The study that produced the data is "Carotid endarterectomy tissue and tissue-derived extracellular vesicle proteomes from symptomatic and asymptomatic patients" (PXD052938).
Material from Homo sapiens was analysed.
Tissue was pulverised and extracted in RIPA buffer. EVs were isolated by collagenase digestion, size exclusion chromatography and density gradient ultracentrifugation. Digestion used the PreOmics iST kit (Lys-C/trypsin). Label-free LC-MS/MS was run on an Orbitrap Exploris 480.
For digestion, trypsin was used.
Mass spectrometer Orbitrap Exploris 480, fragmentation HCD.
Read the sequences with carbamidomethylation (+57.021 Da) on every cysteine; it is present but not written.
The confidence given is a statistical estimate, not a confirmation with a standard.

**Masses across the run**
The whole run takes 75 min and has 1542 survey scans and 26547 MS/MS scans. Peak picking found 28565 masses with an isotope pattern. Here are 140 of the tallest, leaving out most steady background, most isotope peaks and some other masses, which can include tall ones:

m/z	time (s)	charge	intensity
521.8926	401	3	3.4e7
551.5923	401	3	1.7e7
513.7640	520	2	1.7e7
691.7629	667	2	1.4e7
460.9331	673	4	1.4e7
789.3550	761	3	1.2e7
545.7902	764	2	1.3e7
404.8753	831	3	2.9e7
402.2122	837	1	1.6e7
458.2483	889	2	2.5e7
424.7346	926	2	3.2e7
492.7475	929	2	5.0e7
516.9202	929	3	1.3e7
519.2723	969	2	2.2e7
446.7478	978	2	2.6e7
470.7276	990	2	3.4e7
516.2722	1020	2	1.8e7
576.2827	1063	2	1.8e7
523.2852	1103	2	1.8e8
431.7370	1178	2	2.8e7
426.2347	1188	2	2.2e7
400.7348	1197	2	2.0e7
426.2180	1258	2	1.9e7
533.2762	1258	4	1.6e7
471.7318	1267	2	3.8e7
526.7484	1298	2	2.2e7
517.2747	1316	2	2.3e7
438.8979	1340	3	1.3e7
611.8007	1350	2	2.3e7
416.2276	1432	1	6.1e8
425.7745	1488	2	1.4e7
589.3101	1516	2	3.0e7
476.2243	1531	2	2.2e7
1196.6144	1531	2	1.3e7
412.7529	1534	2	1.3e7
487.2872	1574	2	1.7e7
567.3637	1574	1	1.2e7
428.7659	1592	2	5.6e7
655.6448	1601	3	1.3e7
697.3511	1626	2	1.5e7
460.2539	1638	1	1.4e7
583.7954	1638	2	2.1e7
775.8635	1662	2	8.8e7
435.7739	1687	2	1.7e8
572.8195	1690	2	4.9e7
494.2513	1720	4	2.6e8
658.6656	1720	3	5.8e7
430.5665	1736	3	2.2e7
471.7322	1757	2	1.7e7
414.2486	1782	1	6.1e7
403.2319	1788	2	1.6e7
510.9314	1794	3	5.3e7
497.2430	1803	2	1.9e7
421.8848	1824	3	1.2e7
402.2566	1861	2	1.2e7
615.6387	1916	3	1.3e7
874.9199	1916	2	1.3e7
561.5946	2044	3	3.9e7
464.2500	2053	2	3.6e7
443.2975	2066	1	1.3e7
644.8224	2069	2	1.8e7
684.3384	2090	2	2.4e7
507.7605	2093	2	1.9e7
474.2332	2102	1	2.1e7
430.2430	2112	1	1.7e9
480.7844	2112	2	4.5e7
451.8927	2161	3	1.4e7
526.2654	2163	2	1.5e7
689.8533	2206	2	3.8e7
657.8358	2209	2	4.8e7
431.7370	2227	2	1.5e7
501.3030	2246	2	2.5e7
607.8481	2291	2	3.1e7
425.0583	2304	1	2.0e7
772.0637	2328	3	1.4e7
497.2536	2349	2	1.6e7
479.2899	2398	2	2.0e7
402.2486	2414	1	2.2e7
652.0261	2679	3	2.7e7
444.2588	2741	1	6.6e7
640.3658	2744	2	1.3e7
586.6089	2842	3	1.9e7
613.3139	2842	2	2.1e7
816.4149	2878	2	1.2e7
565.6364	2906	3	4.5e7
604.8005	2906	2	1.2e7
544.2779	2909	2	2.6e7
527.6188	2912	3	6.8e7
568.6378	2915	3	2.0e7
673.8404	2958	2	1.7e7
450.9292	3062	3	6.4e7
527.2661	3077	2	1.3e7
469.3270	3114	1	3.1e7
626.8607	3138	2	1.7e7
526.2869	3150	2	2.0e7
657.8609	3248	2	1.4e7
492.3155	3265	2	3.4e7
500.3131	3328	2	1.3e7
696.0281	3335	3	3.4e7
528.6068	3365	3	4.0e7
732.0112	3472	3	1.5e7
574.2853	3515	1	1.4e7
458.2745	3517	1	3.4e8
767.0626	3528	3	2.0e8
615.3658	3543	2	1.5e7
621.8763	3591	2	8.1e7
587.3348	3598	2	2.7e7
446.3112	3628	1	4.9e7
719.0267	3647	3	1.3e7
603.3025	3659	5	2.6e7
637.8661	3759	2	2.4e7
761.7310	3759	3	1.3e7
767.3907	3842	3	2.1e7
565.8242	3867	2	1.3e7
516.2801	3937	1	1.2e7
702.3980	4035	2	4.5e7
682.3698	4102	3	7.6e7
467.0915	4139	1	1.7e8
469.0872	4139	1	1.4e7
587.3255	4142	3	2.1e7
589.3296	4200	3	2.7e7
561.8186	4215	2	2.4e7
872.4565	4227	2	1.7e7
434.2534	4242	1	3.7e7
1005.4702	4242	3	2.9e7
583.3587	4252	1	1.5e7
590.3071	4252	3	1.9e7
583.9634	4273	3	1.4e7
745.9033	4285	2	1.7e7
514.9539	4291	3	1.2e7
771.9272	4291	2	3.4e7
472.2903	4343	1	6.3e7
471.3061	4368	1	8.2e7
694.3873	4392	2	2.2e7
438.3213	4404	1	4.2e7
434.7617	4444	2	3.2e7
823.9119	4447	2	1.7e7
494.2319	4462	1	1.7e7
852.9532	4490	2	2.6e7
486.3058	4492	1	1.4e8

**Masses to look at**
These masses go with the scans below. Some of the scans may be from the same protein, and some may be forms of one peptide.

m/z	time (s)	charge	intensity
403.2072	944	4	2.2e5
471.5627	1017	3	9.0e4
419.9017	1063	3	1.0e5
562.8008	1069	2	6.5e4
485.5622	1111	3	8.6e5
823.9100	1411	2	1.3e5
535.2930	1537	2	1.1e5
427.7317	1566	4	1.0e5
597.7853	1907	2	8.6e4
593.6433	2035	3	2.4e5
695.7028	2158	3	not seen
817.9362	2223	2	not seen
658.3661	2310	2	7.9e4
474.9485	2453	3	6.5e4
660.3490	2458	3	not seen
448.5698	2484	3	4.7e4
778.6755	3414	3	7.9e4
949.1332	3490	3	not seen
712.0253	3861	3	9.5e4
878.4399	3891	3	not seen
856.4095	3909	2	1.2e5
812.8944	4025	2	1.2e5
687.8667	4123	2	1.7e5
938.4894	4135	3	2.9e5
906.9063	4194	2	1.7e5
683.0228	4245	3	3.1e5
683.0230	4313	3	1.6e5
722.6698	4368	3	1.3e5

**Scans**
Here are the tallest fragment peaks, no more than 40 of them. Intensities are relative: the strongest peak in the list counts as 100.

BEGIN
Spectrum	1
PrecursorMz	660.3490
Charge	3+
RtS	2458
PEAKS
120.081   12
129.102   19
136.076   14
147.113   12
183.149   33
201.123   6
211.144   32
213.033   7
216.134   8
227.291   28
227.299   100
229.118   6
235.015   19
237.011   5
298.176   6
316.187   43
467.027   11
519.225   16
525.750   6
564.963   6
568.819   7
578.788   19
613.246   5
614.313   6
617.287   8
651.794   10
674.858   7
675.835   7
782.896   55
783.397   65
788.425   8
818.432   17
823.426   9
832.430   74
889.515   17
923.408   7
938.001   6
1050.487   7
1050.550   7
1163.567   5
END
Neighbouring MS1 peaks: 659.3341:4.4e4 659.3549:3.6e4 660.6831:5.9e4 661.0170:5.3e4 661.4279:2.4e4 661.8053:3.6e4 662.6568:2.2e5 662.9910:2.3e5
Peaks accounted for: 201.123 is y2-H2O, 216.134 is b2, 298.176 is y3-H2O, 316.187 is y3, 568.819 is b11^2, 613.246 is PSPDTD internal, 614.313 is b6, 674.858 is b13^2, 782.896 is b15^2, 783.397 is b15^2 isotope, 823.426 is b16-H2O^2, 832.430 is b16^2
Sequence: KSPSDVKPLPSPDTDVPLS - probable, 90%
From: Glycophorin-A (GYPA, P02724)

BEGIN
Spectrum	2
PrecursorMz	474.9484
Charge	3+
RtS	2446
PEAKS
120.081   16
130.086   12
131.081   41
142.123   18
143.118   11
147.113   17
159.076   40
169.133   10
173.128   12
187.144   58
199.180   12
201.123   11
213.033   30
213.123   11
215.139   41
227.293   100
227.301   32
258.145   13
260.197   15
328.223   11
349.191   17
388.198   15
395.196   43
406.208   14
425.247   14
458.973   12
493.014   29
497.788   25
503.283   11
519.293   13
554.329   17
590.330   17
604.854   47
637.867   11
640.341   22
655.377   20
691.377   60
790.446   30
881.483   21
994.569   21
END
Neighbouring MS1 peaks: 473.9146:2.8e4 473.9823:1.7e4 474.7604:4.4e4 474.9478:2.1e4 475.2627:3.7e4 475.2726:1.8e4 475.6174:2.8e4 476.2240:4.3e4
Peaks accounted for: 130.086 is y1-NH3, 147.113 is y1, 187.144 is a2, 215.139 is b2, 260.197 is y2, 328.223 is TLL internal, 497.788 is y8^2, 503.283 is y4, 554.329 is y9^2, 604.854 is y10^2, 640.341 is y5, 655.377 is y11^2, 881.483 is y7, 994.569 is y8
Sequence: LTTLLLQHN[+0.9840]QIK - likely, 75% / LTTLLLQHNQ[+0.9840]IK - unlikely, 25%
Localization is not certain.
From: Leucine-rich repeat-containing protein 17 (LRRC17, Q8N6Y2)

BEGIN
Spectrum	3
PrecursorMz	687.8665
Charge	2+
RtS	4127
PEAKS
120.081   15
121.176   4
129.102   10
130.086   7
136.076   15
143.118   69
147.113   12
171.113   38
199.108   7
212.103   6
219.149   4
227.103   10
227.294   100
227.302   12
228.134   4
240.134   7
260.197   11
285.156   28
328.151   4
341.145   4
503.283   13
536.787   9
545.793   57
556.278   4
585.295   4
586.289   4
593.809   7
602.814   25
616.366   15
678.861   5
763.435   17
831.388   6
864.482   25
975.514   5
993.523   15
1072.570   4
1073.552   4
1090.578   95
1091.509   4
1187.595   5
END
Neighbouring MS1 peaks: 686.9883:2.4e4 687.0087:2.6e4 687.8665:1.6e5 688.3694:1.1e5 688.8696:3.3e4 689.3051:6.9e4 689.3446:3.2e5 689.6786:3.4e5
Peaks accounted for: 120.081 is Imm-F, 129.102 is y1-H2O, 130.086 is y1-NH3, 143.118 is a2, 147.113 is y1, 171.113 is b2, 199.108 is PE-CO internal, 212.103 is NP internal, 227.103 is PE internal, 228.134 is IN internal, 260.197 is y2, 285.156 is b3, 328.151 is PET internal, 341.145 is NPE internal, 503.283 is y4, 536.787 is y9-H2O^2, 545.793 is y9^2, 593.809 is y10-H2O^2, 602.814 is y10^2, 616.366 is y5, 678.861 is prec-H2O^2, 763.435 is y6, 864.482 is y7, 975.514 is y8-H2O, 993.523 is y8, 1072.570 is y9-H2O, 1073.552 is y9-NH3, 1090.578 is y9, 1187.595 is y10-NH3
Sequence: GINPETFLNEIK - confident, 99%
From: Integrin alpha-11 (ITGA11, Q9UKX5)

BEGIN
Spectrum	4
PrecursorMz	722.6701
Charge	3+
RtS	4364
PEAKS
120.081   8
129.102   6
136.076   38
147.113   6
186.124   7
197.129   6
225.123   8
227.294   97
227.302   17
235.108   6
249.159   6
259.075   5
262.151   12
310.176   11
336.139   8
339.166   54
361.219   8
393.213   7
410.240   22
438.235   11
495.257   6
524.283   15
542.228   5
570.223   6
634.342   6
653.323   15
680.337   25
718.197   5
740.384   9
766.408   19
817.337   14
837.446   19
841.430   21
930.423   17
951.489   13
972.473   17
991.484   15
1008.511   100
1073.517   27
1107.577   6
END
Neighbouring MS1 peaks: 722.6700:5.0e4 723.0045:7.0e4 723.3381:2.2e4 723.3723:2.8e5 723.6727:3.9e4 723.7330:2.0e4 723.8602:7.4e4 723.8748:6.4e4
Peaks accounted for: 129.102 is y1-H2O, 136.076 is Imm-Y, 147.113 is y1, 259.075 is b2-H2O, 310.176 is y2, 570.223 is b5-H2O, 740.384 is y6, 817.337 is b7, 841.430 is y7, 930.423 is b8, 972.473 is y8, 1073.517 is y9
Sequence: EM[+15.9949]DPVTQLYTMTSTLEYK - probable, 90%
From: CD166 antigen (ALCAM, Q13740)

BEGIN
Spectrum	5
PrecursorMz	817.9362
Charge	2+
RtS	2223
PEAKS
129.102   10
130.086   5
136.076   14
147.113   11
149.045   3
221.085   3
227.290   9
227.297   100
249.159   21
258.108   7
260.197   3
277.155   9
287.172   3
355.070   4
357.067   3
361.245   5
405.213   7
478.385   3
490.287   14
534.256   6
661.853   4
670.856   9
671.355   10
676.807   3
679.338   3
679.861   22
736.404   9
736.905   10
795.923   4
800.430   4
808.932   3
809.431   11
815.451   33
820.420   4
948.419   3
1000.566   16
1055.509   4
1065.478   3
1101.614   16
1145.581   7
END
Peaks accounted for: 129.102 is y1-H2O, 130.086 is y1-NH3, 136.076 is Imm-Y, 147.113 is y1, 249.159 is a2, 258.108 is QE internal, 260.197 is y2, 277.155 is b2, 287.172 is TGK internal, 361.245 is y3, 405.213 is b3, 490.287 is y4, 534.256 is b4, 670.856 is y12-H2O^2, 671.355 is y12-H2O^2 isotope, 679.338 is b12-H2O^2, 679.861 is y12^2, 736.404 is y13^2, 736.905 is y13^2 isotope, 808.932 is prec-H2O^2, 815.451 is y7, 820.420 is b7, 1000.566 is y9, 1101.614 is y10, 1145.581 is b10
Sequence: YLQETGKPLDETLK - confident, 99%
From: Annexin A1 (ANXA1, P04083)

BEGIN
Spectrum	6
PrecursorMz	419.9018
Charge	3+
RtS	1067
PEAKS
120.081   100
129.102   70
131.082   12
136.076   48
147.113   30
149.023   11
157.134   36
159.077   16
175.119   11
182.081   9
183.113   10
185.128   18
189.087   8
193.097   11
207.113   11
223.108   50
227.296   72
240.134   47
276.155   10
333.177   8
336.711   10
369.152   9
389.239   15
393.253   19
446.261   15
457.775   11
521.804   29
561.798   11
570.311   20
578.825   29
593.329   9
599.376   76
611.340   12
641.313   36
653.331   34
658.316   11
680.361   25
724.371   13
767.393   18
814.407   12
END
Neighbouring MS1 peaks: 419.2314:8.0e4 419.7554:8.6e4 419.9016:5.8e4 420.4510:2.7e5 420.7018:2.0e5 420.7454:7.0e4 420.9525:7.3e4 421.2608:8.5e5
Peaks accounted for: 175.119 is y1, 336.711 is y5^2, 393.253 is y6^2, 457.775 is y7^2, 521.804 is y8^2, 570.311 is y9-NH3^2, 578.825 is y9^2, 724.371 is b6-H2O
Sequence: TNQEIREIVR - probable, 90%
From: Annexin A7 (ANXA7, P20073)
Probably co-isolated: ASSFLGEK, 2+, precursor 419.72. Ions: 147.113 is y1, 159.077 is b2, 276.155 is y2, 333.177 is y3, 446.261 is y4, 593.329 is y5, 680.361 is y6, 767.393 is y7

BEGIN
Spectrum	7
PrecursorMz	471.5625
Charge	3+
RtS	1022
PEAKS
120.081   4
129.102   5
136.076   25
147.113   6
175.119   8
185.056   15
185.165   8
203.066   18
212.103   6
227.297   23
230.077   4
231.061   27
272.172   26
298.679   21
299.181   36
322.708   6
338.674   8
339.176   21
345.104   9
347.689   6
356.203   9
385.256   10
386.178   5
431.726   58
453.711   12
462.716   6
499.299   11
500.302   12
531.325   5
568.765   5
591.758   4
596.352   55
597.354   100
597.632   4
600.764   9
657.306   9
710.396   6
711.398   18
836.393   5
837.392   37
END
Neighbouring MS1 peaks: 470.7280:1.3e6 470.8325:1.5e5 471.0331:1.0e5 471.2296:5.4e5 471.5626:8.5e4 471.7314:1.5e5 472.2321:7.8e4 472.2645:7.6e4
Peaks accounted for: 120.081 is Imm-F, 129.102 is y1-H2O, 147.113 is y1, 185.165 is a2, 462.716 is y7-H2O^2, 568.765 is y9-CH4SO^2, 591.758 is y9-H2O^2, 600.764 is y9^2, 657.306 is y10^2
Sequence: VLEEM[+15.9949]ESRFEK - probable, 90%
From: Protein lin-7 homolog C (LIN7C, Q9NUP9)
Probably co-isolated: DDNPNLPR, 2+, precursor 470.73. Ions: 175.119 is y1, 231.061 is b2, 272.172 is y2, 345.104 is b3, 385.256 is y3, 499.299 is y4, 596.352 is y5, 710.396 is y6

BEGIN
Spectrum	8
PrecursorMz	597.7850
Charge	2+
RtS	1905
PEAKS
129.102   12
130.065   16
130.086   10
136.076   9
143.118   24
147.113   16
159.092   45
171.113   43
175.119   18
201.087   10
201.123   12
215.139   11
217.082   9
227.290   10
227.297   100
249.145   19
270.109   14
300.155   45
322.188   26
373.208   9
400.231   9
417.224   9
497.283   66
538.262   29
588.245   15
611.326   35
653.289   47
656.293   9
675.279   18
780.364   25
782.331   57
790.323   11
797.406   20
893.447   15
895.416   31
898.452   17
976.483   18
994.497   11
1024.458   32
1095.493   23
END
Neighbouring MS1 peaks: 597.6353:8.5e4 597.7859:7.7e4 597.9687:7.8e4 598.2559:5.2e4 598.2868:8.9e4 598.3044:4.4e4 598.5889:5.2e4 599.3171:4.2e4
Peaks accounted for: 143.118 is a2, 171.113 is b2, 175.119 is y1, 300.155 is b3, 322.188 is y2, 538.262 is y4, 653.289 is y5, 782.331 is y6, 895.416 is y7, 1024.458 is y8, 1095.493 is y9
Sequence: VAELEN[+0.9840]SEFR - confident, 99%
From: Lymphocyte function-associated antigen 3 (CD58, P19256)

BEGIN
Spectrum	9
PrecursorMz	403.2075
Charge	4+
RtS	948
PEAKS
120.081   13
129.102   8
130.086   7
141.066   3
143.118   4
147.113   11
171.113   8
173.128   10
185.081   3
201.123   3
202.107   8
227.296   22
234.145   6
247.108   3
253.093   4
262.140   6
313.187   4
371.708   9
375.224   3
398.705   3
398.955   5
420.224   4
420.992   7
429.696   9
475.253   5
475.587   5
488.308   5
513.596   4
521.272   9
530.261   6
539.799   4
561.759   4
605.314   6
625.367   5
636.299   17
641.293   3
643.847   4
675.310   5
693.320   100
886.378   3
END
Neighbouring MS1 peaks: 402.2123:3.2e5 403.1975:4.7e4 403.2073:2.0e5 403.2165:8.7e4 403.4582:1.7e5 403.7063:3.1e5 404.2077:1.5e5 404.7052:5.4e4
Peaks accounted for: 129.102 is y1-H2O, 130.086 is y1-NH3, 147.113 is y1, 262.140 is y2, 313.187 is y5^2, 375.224 is y3, 398.705 is prec-H2O^4, 398.955 is prec-NH3^4, 475.253 is y13^3, 475.587 is y13^3 isotope, 488.308 is y4, 513.596 is y14^3, 539.799 is y10^2, 561.759 is b11^2, 625.367 is y5, 643.847 is y12^2, 886.378 is b9
Sequence: ADHHATN[-17.0265]GVVHLIDK - likely, 70%
From: Transforming growth factor-beta-induced protein ig-h3 (TGFBI, Q15582), if the peptide is right

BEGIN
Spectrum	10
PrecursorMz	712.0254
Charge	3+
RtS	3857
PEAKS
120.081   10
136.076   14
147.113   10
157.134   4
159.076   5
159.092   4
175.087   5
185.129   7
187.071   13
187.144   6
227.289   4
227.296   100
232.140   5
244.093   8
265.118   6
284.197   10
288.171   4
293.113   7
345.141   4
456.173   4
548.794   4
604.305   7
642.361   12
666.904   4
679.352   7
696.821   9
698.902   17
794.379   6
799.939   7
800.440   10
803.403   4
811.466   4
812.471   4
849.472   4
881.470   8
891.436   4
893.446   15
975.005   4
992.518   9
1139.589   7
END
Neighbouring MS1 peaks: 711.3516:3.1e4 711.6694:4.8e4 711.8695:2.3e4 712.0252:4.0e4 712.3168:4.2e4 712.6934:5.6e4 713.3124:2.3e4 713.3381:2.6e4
Peaks accounted for: nothing assigned
Sequence: no reliable match

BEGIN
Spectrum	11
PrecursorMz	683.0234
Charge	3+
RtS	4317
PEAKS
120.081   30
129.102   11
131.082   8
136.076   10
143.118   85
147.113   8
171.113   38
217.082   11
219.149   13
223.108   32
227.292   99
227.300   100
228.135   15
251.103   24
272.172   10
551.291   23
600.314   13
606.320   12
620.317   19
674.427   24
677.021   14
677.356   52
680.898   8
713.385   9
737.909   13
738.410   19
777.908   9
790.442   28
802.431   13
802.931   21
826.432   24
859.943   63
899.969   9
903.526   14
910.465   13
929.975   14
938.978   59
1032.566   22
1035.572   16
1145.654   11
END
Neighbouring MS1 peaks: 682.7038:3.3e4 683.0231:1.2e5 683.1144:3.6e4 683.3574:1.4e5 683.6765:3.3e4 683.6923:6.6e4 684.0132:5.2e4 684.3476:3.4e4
Peaks accounted for: 129.102 is y1-H2O, 143.118 is a2, 147.113 is y1, 171.113 is b2, 217.082 is TD internal, 228.135 is b3, 606.320 is y5, 677.021 is prec-H2O^3, 677.356 is y6, 737.909 is y13^2, 738.410 is y13^2 isotope, 790.442 is y7, 802.431 is y14^2, 802.931 is y14^2 isotope, 859.943 is y15^2, 903.526 is y8, 910.465 is y16^2, 929.975 is y17-H2O^2, 938.978 is y17^2, 1032.566 is y9, 1145.654 is y10
Sequence: GLGTDEDTLIEILASRTN[+0.9840]K - probable, 90%
From: Annexin A1 (ANXA1, P04083)

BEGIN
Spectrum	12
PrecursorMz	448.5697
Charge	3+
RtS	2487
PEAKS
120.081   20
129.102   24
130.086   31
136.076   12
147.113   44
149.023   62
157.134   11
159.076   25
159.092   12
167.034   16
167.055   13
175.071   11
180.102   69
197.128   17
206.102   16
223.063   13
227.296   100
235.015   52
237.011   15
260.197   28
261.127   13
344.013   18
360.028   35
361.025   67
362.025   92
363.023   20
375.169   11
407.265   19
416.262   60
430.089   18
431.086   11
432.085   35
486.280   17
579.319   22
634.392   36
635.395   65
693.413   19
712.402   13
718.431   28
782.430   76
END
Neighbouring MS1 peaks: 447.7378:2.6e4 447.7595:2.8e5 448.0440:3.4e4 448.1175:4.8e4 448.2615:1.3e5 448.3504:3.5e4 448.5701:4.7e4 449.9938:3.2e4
Peaks accounted for: 129.102 is y1-H2O, 130.086 is y1-NH3, 147.113 is y1, 159.076 is a2, 159.092 is Imm-W, 260.197 is y2, 486.280 is y8^2, 579.319 is y9^2, 712.402 is y6-NH3
Sequence: DAWEIPRESIK - possible, 60% / DAWEIPRESLK - unlikely, 30%
Leucine and isoleucine cannot be told apart here.
From: Tyrosine-protein kinase Lyn (LYN, P07948) (or a close relative)

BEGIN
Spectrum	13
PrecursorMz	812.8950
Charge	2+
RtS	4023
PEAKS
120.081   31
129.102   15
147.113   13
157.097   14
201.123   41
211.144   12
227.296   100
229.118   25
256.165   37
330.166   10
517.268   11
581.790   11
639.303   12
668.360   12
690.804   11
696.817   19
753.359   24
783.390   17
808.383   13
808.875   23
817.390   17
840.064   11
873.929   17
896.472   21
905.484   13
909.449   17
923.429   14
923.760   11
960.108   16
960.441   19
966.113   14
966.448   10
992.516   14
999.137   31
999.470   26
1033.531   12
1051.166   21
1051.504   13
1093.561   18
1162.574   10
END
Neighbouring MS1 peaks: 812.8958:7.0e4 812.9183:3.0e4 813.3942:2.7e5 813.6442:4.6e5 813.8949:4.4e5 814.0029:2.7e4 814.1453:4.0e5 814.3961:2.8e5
Peaks accounted for: 120.081 is Imm-F, 201.123 is a2, 229.118 is b2, 330.166 is b3, 639.303 is y12-H2O^2, 690.804 is b13^2, 905.484 is y8, 992.516 is y9, 1093.561 is y10
Sequence: DITSDTSGDFRNALL - probable, 90%
From: Annexin A1 (ANXA1, P04083)

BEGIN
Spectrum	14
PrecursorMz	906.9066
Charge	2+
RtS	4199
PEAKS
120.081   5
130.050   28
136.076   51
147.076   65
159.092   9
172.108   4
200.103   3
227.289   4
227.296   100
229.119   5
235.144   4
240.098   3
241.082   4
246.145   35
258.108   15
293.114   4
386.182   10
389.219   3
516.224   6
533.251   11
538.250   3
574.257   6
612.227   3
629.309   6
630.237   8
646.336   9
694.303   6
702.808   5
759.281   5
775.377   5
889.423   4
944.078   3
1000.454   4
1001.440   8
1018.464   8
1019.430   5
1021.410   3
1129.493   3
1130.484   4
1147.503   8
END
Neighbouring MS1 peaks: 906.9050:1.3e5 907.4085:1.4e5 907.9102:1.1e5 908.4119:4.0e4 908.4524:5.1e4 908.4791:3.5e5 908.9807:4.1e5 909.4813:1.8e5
Peaks accounted for: 120.081 is Imm-F, 130.050 is y1-NH3, 136.076 is Imm-Y, 147.076 is y1, 159.092 is Imm-W, 172.108 is a2, 200.103 is b2, 229.119 is y2-NH3, 240.098 is EQ-H2O internal, 246.145 is y2, 258.108 is EQ internal, 293.114 is EY internal, 386.182 is b3, 516.224 is b4-NH3, 533.251 is b4, 538.250 is y4, 629.309 is b5-NH3, 646.336 is b5, 775.377 is b6, 889.423 is b7, 1000.454 is b8-H2O, 1001.440 is b8-NH3, 1018.464 is b8, 1021.410 is y8-NH3, 1129.493 is b9-H2O, 1130.484 is b9-NH3, 1147.503 is b9
Sequence: QAWFIENEEQEYVQ - confident, 99%
From: Annexin A1 (ANXA1, P04083)

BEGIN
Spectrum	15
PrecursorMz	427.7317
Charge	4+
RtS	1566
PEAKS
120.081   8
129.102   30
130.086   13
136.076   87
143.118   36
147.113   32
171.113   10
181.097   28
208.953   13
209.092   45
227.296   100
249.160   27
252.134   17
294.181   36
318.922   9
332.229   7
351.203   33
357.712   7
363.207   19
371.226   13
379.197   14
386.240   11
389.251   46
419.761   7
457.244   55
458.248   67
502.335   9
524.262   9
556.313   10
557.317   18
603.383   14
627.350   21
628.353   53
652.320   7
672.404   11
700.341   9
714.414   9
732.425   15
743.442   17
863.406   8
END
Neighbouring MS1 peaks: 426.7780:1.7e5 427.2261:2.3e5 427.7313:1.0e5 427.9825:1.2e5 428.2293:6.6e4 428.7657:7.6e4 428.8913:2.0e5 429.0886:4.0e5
Peaks accounted for: 129.102 is y1-H2O, 130.086 is y1-NH3, 136.076 is Imm-Y, 147.113 is y1, 249.160 is a2, 332.229 is y3, 357.712 is y7-H2O^2, 389.251 is y4, 502.335 is y5, 557.317 is y11-H2O^2, 603.383 is y6, 714.414 is y7-H2O, 732.425 is y7, 863.406 is b7
Sequence: YLYHGQTLETLGGKK - confident, 99%
From: Transforming growth factor-beta-induced protein ig-h3 (TGFBI, Q15582)

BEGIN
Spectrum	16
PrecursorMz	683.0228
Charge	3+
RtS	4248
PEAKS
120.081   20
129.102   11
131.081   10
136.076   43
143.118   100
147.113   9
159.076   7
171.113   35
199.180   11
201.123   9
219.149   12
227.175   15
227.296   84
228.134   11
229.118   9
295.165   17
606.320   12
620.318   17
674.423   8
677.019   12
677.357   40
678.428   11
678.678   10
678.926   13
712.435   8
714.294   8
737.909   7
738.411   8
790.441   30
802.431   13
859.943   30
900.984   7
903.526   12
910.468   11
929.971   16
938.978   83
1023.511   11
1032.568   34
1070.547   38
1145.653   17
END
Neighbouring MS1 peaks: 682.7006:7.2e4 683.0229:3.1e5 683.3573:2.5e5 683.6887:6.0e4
Same precursor as scan 11. Recurring here: that scan's y8, y9, y10, y13^2, y14^2, y15^2, y16^2 and y17^2.
Peaks accounted for: 129.102 is y1-H2O, 131.081 is GT-CO internal, 143.118 is a2, 147.113 is y1, 159.076 is GT internal, 171.113 is b2, 199.180 is LI-CO internal, 227.175 is LI internal, 228.134 is b3, 606.320 is y5, 677.019 is prec-H2O^3, 677.357 is y6, 737.909 is y13^2, 738.411 is y13^2 isotope, 790.441 is y7, 802.431 is y14^2, 859.943 is y15^2, 903.526 is y8, 910.468 is y16^2, 929.971 is y17-H2O^2, 938.978 is y17^2, 1032.568 is y9, 1145.653 is y10
Sequence: GLGTDEDTLIEILASRTN[+0.9840]K - probable, 95%
From: Annexin A1 (ANXA1, P04083)

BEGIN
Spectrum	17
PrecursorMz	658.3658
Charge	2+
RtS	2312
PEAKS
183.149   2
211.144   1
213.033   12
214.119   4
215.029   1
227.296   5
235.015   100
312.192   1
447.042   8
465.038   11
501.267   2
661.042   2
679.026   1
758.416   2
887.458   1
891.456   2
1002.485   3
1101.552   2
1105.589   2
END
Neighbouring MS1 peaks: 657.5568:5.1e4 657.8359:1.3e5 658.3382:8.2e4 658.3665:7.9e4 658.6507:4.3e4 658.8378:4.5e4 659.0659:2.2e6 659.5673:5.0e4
Peaks accounted for: 183.149 is a2, 211.144 is b2, 312.192 is b3, 501.267 is y4, 891.456 is y7, 1105.589 is y9
Sequence: PLTIYVQPEQK - probable, 85%
From: Glutamyl aminopeptidase (ENPEP, Q07075)

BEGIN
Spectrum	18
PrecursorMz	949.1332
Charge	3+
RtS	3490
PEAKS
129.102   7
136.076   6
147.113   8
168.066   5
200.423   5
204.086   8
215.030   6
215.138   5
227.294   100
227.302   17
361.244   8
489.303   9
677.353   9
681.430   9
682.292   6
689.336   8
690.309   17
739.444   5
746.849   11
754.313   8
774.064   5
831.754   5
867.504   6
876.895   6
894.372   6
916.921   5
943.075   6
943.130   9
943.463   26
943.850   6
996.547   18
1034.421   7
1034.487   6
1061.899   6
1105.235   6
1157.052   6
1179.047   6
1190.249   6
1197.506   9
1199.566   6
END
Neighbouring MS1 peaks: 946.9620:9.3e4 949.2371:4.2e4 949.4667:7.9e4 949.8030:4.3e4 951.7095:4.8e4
Peaks accounted for: 129.102 is y1-H2O, 136.076 is Imm-Y, 147.113 is y1, 361.244 is y3, 489.303 is y4, 677.353 is y11^2, 690.309 is b12^2, 739.444 is y6, 746.849 is b13^2, 867.504 is y7, 916.921 is b16-NH3^2, 943.130 is prec-H2O^3, 943.463 is prec-NH3^3, 996.547 is y8, 1034.487 is b9, 1179.047 is b20^2
Sequence: SAAYERLENTEDIEEVEQHIQTIK - probable, 90%
From: Lysosomal cobalamin transport escort protein LMBD1 (LMBRD1, Q9NUN5)

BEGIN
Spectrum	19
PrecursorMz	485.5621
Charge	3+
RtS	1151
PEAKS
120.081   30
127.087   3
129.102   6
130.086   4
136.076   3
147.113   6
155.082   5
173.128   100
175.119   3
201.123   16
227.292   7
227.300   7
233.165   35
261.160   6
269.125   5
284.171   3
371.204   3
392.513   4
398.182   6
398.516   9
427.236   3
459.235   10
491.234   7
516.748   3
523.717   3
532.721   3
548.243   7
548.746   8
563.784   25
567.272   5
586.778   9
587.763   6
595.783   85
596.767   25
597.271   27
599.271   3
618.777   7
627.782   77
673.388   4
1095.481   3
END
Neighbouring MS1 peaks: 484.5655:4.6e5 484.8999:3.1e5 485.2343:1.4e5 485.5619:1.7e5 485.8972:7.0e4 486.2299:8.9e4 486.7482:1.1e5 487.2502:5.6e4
Peaks accounted for: 173.128 is a2, 175.119 is y1, 201.123 is b2, 491.234 is y7^2, 548.746 is y8^2, 599.271 is y9^2, 618.777 is y10-H2O^2, 627.782 is y10^2
Sequence: SLGTDLM[+31.9898]NEMRR - unlikely, 25% / SLGTDLMNEM[+31.9898]RR - unlikely, 10%
Localization is not certain.
From: Integrin beta-1 (ITGB1, P05556), if the peptide is right

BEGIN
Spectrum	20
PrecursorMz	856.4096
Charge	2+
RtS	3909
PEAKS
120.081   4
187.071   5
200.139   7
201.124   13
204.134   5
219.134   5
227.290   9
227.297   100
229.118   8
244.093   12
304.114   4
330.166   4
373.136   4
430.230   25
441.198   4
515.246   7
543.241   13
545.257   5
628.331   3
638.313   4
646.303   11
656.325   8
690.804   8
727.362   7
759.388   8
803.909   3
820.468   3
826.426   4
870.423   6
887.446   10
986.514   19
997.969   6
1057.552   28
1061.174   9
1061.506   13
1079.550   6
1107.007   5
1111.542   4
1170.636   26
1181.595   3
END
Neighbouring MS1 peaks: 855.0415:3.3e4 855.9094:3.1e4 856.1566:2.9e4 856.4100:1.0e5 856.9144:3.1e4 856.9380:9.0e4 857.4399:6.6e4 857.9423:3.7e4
Relative to scan 13, this peptide measures about 87.03 Da heavier. Shared peaks include that scan's b2, b3 and b13^2. Moved by the same mass: that scan's y9 to 1079.550 (y10 here).
Peaks accounted for: 120.081 is Imm-F, 201.124 is a2, 219.134 is y2, 229.118 is b2, 330.166 is b3, 690.804 is b13^2, 820.468 is y7, 1079.550 is y10
Sequence: DITSDTSGDFRNALLS - probable, 90%
From: Annexin A1 (ANXA1, P04083)

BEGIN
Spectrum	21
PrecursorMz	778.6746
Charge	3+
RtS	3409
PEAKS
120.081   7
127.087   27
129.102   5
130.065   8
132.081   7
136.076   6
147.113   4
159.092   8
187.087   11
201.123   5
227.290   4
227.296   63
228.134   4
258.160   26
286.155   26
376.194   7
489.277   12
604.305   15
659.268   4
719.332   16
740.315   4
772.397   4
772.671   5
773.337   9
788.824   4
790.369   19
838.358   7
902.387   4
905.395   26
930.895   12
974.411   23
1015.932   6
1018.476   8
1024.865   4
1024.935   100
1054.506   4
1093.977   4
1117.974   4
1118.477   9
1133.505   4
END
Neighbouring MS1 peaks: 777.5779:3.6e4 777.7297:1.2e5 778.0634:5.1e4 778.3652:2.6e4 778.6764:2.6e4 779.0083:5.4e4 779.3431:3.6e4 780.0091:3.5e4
Peaks accounted for: 136.076 is Imm-Y, 159.092 is Imm-W, 228.134 is QV internal, 258.160 is a2, 286.155 is b2, 376.194 is y3, 489.277 is y4, 604.305 is y5, 719.332 is y6, 772.671 is prec-H2O^3, 773.337 is y7-NH3, 788.824 is y13^2, 790.369 is y7, 838.358 is y14^2, 902.387 is y15^2, 905.395 is y8, 930.895 is y16^2, 974.411 is y17^2, 1015.932 is y18-H2O^2, 1018.476 is y9, 1024.935 is y18^2, 1117.974 is y19^2, 1118.477 is y19^2 isotope, 1133.505 is y10
Sequence: VWTSGQVEEYDLDADDINSR plus a sodium ion in place of a proton (+21.982 Da), site not determined - probable, 90%
From: Aquaporin-1 (AQP1, P29972)

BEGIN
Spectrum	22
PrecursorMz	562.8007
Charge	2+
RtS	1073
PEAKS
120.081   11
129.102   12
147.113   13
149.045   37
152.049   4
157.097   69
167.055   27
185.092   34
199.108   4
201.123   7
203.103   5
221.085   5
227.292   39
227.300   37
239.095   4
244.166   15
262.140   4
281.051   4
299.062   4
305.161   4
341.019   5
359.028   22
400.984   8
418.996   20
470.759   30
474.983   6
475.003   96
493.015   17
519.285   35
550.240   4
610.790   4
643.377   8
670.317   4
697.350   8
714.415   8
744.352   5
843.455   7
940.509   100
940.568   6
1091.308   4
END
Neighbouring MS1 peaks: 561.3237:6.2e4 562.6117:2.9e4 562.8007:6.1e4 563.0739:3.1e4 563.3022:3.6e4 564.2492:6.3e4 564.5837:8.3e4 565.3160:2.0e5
Peaks accounted for: 129.102 is y1-H2O, 147.113 is y1, 157.097 is a2, 185.092 is b2, 244.166 is y2, 470.759 is y9^2, 519.285 is y10^2, 643.377 is y6, 714.415 is y7, 843.455 is y8, 940.509 is y9
Sequence: SPPEAGTQLPK - confident, 99%
From: Protein GPR107 (GPR107, Q5VW38)

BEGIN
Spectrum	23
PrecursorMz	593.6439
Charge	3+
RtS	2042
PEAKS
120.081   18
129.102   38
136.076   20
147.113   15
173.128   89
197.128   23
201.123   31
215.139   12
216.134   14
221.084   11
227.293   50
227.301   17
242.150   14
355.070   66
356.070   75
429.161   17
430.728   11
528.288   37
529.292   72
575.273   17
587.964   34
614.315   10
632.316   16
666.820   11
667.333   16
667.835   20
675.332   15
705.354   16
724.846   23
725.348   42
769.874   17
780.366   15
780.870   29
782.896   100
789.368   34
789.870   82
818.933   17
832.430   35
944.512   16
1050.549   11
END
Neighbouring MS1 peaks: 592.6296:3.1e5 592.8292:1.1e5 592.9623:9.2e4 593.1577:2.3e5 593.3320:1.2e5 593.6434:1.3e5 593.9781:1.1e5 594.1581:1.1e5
Relative to scan 1, the neutral mass is about 200.12 Da lighter. The peaks in common include scan 1's b2, b6, b15^2 and b16^2.
Peaks accounted for: 197.128 is y2-H2O, 215.139 is y2, 216.134 is b2, 429.161 is PDTD internal, 587.964 is prec-NH3^3, 614.315 is b6, 782.896 is b15^2, 832.430 is b16^2
Sequence: KSPSDVKPLPSPDTDVP - probable, 85%
From: Glycophorin-A (GYPA, P02724)

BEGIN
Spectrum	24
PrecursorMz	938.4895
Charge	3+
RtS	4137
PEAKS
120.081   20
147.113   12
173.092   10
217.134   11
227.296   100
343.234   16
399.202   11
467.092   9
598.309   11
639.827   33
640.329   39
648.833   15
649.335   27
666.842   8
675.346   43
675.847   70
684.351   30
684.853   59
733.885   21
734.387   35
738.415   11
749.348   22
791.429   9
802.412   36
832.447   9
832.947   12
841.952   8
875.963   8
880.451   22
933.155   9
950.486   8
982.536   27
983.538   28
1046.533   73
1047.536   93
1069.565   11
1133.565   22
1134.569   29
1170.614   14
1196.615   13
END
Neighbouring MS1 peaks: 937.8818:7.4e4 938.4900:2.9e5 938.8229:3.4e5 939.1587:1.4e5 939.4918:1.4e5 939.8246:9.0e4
Peaks accounted for: 120.081 is Imm-F, 147.113 is y1, 343.234 is y3, 598.309 is b12^2, 639.827 is b13-H2O^2, 640.329 is b13-H2O^2 isotope, 648.833 is b13^2, 675.346 is b14-H2O^2, 675.847 is b14-H2O^2 isotope, 684.351 is b14^2, 733.885 is b15^2, 734.387 is b15^2 isotope, 738.415 is y8-CH4SO, 802.412 is y8, 880.451 is b9, 982.536 is y10-CH4SO, 983.538 is y10-CH4SO isotope, 1046.533 is y10, 1047.536 is y10 isotope, 1069.565 is y11-CH4SO, 1133.565 is y11, 1134.569 is y11 isotope, 1170.614 is y12-CH4SO
Sequence: LGELSAHATPAFTAVLTSPFPASGM[+15.9949]PVK - likely, 75% / LGELSAHATPAFTAVLTSPFP[+15.9949]ASGMPVK - unlikely, 15%
Localization is not certain.
From: Collagen alpha-2(VIII) chain (COL8A2, P25067)

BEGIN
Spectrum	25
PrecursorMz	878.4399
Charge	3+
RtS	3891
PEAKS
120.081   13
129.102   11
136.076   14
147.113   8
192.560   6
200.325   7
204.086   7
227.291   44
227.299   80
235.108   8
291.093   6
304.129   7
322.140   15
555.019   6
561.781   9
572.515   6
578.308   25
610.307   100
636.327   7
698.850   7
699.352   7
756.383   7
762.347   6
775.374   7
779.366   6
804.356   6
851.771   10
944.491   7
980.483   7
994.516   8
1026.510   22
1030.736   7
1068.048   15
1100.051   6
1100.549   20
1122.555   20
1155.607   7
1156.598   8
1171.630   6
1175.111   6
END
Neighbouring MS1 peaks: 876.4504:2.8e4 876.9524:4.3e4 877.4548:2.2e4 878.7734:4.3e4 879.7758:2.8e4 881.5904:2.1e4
Peaks accounted for: 120.081 is Imm-F, 129.102 is y1-H2O, 136.076 is Imm-Y, 147.113 is y1, 304.129 is b3-H2O, 322.140 is b3, 561.781 is y10^2, 610.307 is y11^2, 698.850 is b12-H2O^2, 699.352 is b12-H2O^2 isotope, 756.383 is b13^2, 994.516 is y18-CH4SO^2, 1026.510 is y18^2, 1068.048 is y19-CH4SO^2, 1100.051 is y19^2, 1122.555 is y10, 1156.598 is y20^2
Sequence: YGTLFTM[+15.9949]DRVLTPPMGTVM[+31.9898]DVLK - unlikely, 25% / YGTLFTM[+15.9949]DRVLTPPM[+31.9898]GTVMDVLK - unlikely, 15%
Localization is not certain.
From: Transforming growth factor-beta-induced protein ig-h3 (TGFBI, Q15582), if the peptide is right

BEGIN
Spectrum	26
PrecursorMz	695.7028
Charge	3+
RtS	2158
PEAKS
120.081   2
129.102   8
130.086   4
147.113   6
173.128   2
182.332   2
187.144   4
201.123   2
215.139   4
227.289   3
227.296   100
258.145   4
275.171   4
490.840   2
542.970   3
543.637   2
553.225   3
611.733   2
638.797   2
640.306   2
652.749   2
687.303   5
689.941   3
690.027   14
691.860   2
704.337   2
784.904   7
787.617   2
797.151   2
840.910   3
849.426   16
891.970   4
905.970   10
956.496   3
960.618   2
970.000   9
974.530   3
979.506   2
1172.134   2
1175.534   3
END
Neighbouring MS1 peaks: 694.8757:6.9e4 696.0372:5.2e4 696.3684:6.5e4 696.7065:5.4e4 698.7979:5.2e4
Peaks accounted for: nothing assigned
Sequence: no peptide assigned

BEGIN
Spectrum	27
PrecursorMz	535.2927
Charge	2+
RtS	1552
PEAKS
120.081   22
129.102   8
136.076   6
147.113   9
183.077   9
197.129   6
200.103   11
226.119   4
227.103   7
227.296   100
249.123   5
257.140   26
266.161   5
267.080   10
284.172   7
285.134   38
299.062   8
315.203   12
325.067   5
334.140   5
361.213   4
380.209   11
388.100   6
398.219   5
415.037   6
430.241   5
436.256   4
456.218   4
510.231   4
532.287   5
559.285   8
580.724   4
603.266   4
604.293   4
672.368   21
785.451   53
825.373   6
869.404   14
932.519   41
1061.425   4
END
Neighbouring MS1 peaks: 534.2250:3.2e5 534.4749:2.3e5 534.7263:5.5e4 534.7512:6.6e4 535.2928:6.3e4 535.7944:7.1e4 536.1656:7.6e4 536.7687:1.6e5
Peaks accounted for: 120.081 is Imm-F, 257.140 is a2, 285.134 is b2, 380.209 is b3-H2O, 398.219 is b3, 430.241 is y4, 559.285 is y5, 672.368 is y6, 785.451 is y7, 932.519 is y8
Sequence: HFLIETGPR - confident, 99%
From: Tensin-1 (TNS1, Q9HBL0)

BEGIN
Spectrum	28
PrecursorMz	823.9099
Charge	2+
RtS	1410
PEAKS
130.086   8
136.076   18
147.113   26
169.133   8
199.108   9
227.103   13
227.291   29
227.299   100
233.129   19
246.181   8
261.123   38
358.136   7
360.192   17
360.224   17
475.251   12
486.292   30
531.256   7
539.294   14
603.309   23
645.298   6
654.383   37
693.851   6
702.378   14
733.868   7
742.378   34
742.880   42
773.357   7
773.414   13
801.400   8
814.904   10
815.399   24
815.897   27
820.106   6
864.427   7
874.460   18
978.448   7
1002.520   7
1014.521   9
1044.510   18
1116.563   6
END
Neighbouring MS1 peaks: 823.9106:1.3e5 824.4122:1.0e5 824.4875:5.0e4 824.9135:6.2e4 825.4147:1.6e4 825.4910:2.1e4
Peaks accounted for: 130.086 is y1-NH3, 136.076 is Imm-Y, 147.113 is y1, 233.129 is a2, 246.181 is y2, 261.123 is b2, 358.136 is QDN internal, 360.192 is b3, 360.224 is y3, 475.251 is y4, 531.256 is b5, 603.309 is y5, 645.298 is b6, 693.851 is y13^2, 702.378 is y6, 733.868 is y14-NH3^2, 742.378 is y14^2, 742.880 is y14^2 isotope, 773.357 is b7, 773.414 is y7, 814.904 is prec-H2O^2, 815.399 is prec-NH3^2, 815.897 is prec-NH3^2 isotope, 874.460 is y8, 1002.520 is y9, 1044.510 is b10, 1116.563 is y10
Sequence: YPVGNNQTAVQDNVK - confident, 99%
From: Aquaporin-1 (AQP1, P29972)

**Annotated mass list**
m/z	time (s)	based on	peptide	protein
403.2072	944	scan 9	ADHHATN[-17.0265]GVVHLIDK (uncertain)	TGFBI, if the peptide is right
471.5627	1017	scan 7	VLEEM[+15.9949]ESRFEK	LIN7C
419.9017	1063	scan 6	TNQEIREIVR	ANXA7
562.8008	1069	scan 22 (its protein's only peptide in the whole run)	SPPEAGTQLPK	GPR107 (rests on one peptide)
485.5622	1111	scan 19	SLGTDLM[+31.9898]NEMRR (only a guess)	ITGB1, if the peptide is right
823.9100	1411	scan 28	YPVGNNQTAVQDNVK	AQP1
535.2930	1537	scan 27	HFLIETGPR	TNS1
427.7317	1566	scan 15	YLYHGQTLETLGGKK	TGFBI
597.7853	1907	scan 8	VAELEN[+0.9840]SEFR	CD58
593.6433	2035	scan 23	KSPSDVKPLPSPDTDVP	GYPA
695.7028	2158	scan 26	unassigned	-
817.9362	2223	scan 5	YLQETGKPLDETLK	ANXA1
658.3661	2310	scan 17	PLTIYVQPEQK	ENPEP
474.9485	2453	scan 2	LTTLLLQHN[+0.9840]QIK (site uncertain)	LRRC17
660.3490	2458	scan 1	KSPSDVKPLPSPDTDVPLS	GYPA
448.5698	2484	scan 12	DAWEIPRESIK (I or L uncertain)	LYN (or a close relative)
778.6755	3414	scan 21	VWTSGQVEEYDLDADDINSR plus a sodium ion in place of a proton (+21.982 Da), site not determined	AQP1
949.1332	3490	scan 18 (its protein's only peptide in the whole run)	SAAYERLENTEDIEEVEQHIQTIK	LMBRD1 (rests on one peptide)
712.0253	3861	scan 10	unassigned	-
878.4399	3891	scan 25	YGTLFTM[+15.9949]DRVLTPPMGTVM[+31.9898]DVLK (only a guess)	TGFBI, if the peptide is right
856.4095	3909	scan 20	DITSDTSGDFRNALLS	ANXA1
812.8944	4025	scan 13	DITSDTSGDFRNALL	ANXA1
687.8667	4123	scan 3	GINPETFLNEIK	ITGA11
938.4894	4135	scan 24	LGELSAHATPAFTAVLTSPFPASGM[+15.9949]PVK (site uncertain)	COL8A2
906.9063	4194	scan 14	QAWFIENEEQEYVQ	ANXA1
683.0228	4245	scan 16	GLGTDEDTLIEILASRTN[+0.9840]K	ANXA1
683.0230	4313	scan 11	GLGTDEDTLIEILASRTN[+0.9840]K	ANXA1
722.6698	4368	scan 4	EM[+15.9949]DPVTQLYTMTSTLEYK	ALCAM

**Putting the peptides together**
- Scans 1 and 23: 2 peptides of Glycophorin-A (GYPA, P02724). These scans cover residues 120-138 of its 150 residues.
- Scans 5, 11, 13, 14, 16 and 20: 5 peptides of Annexin A1 (ANXA1, P04083). These scans cover residues 10-23, 84-97, 129-147 and 167-182 of its 346 residues.
- Scans 21 and 28: 2 peptides of Aquaporin-1 (AQP1, P29972). These scans cover residues 37-51 and 244-263 of its 269 residues.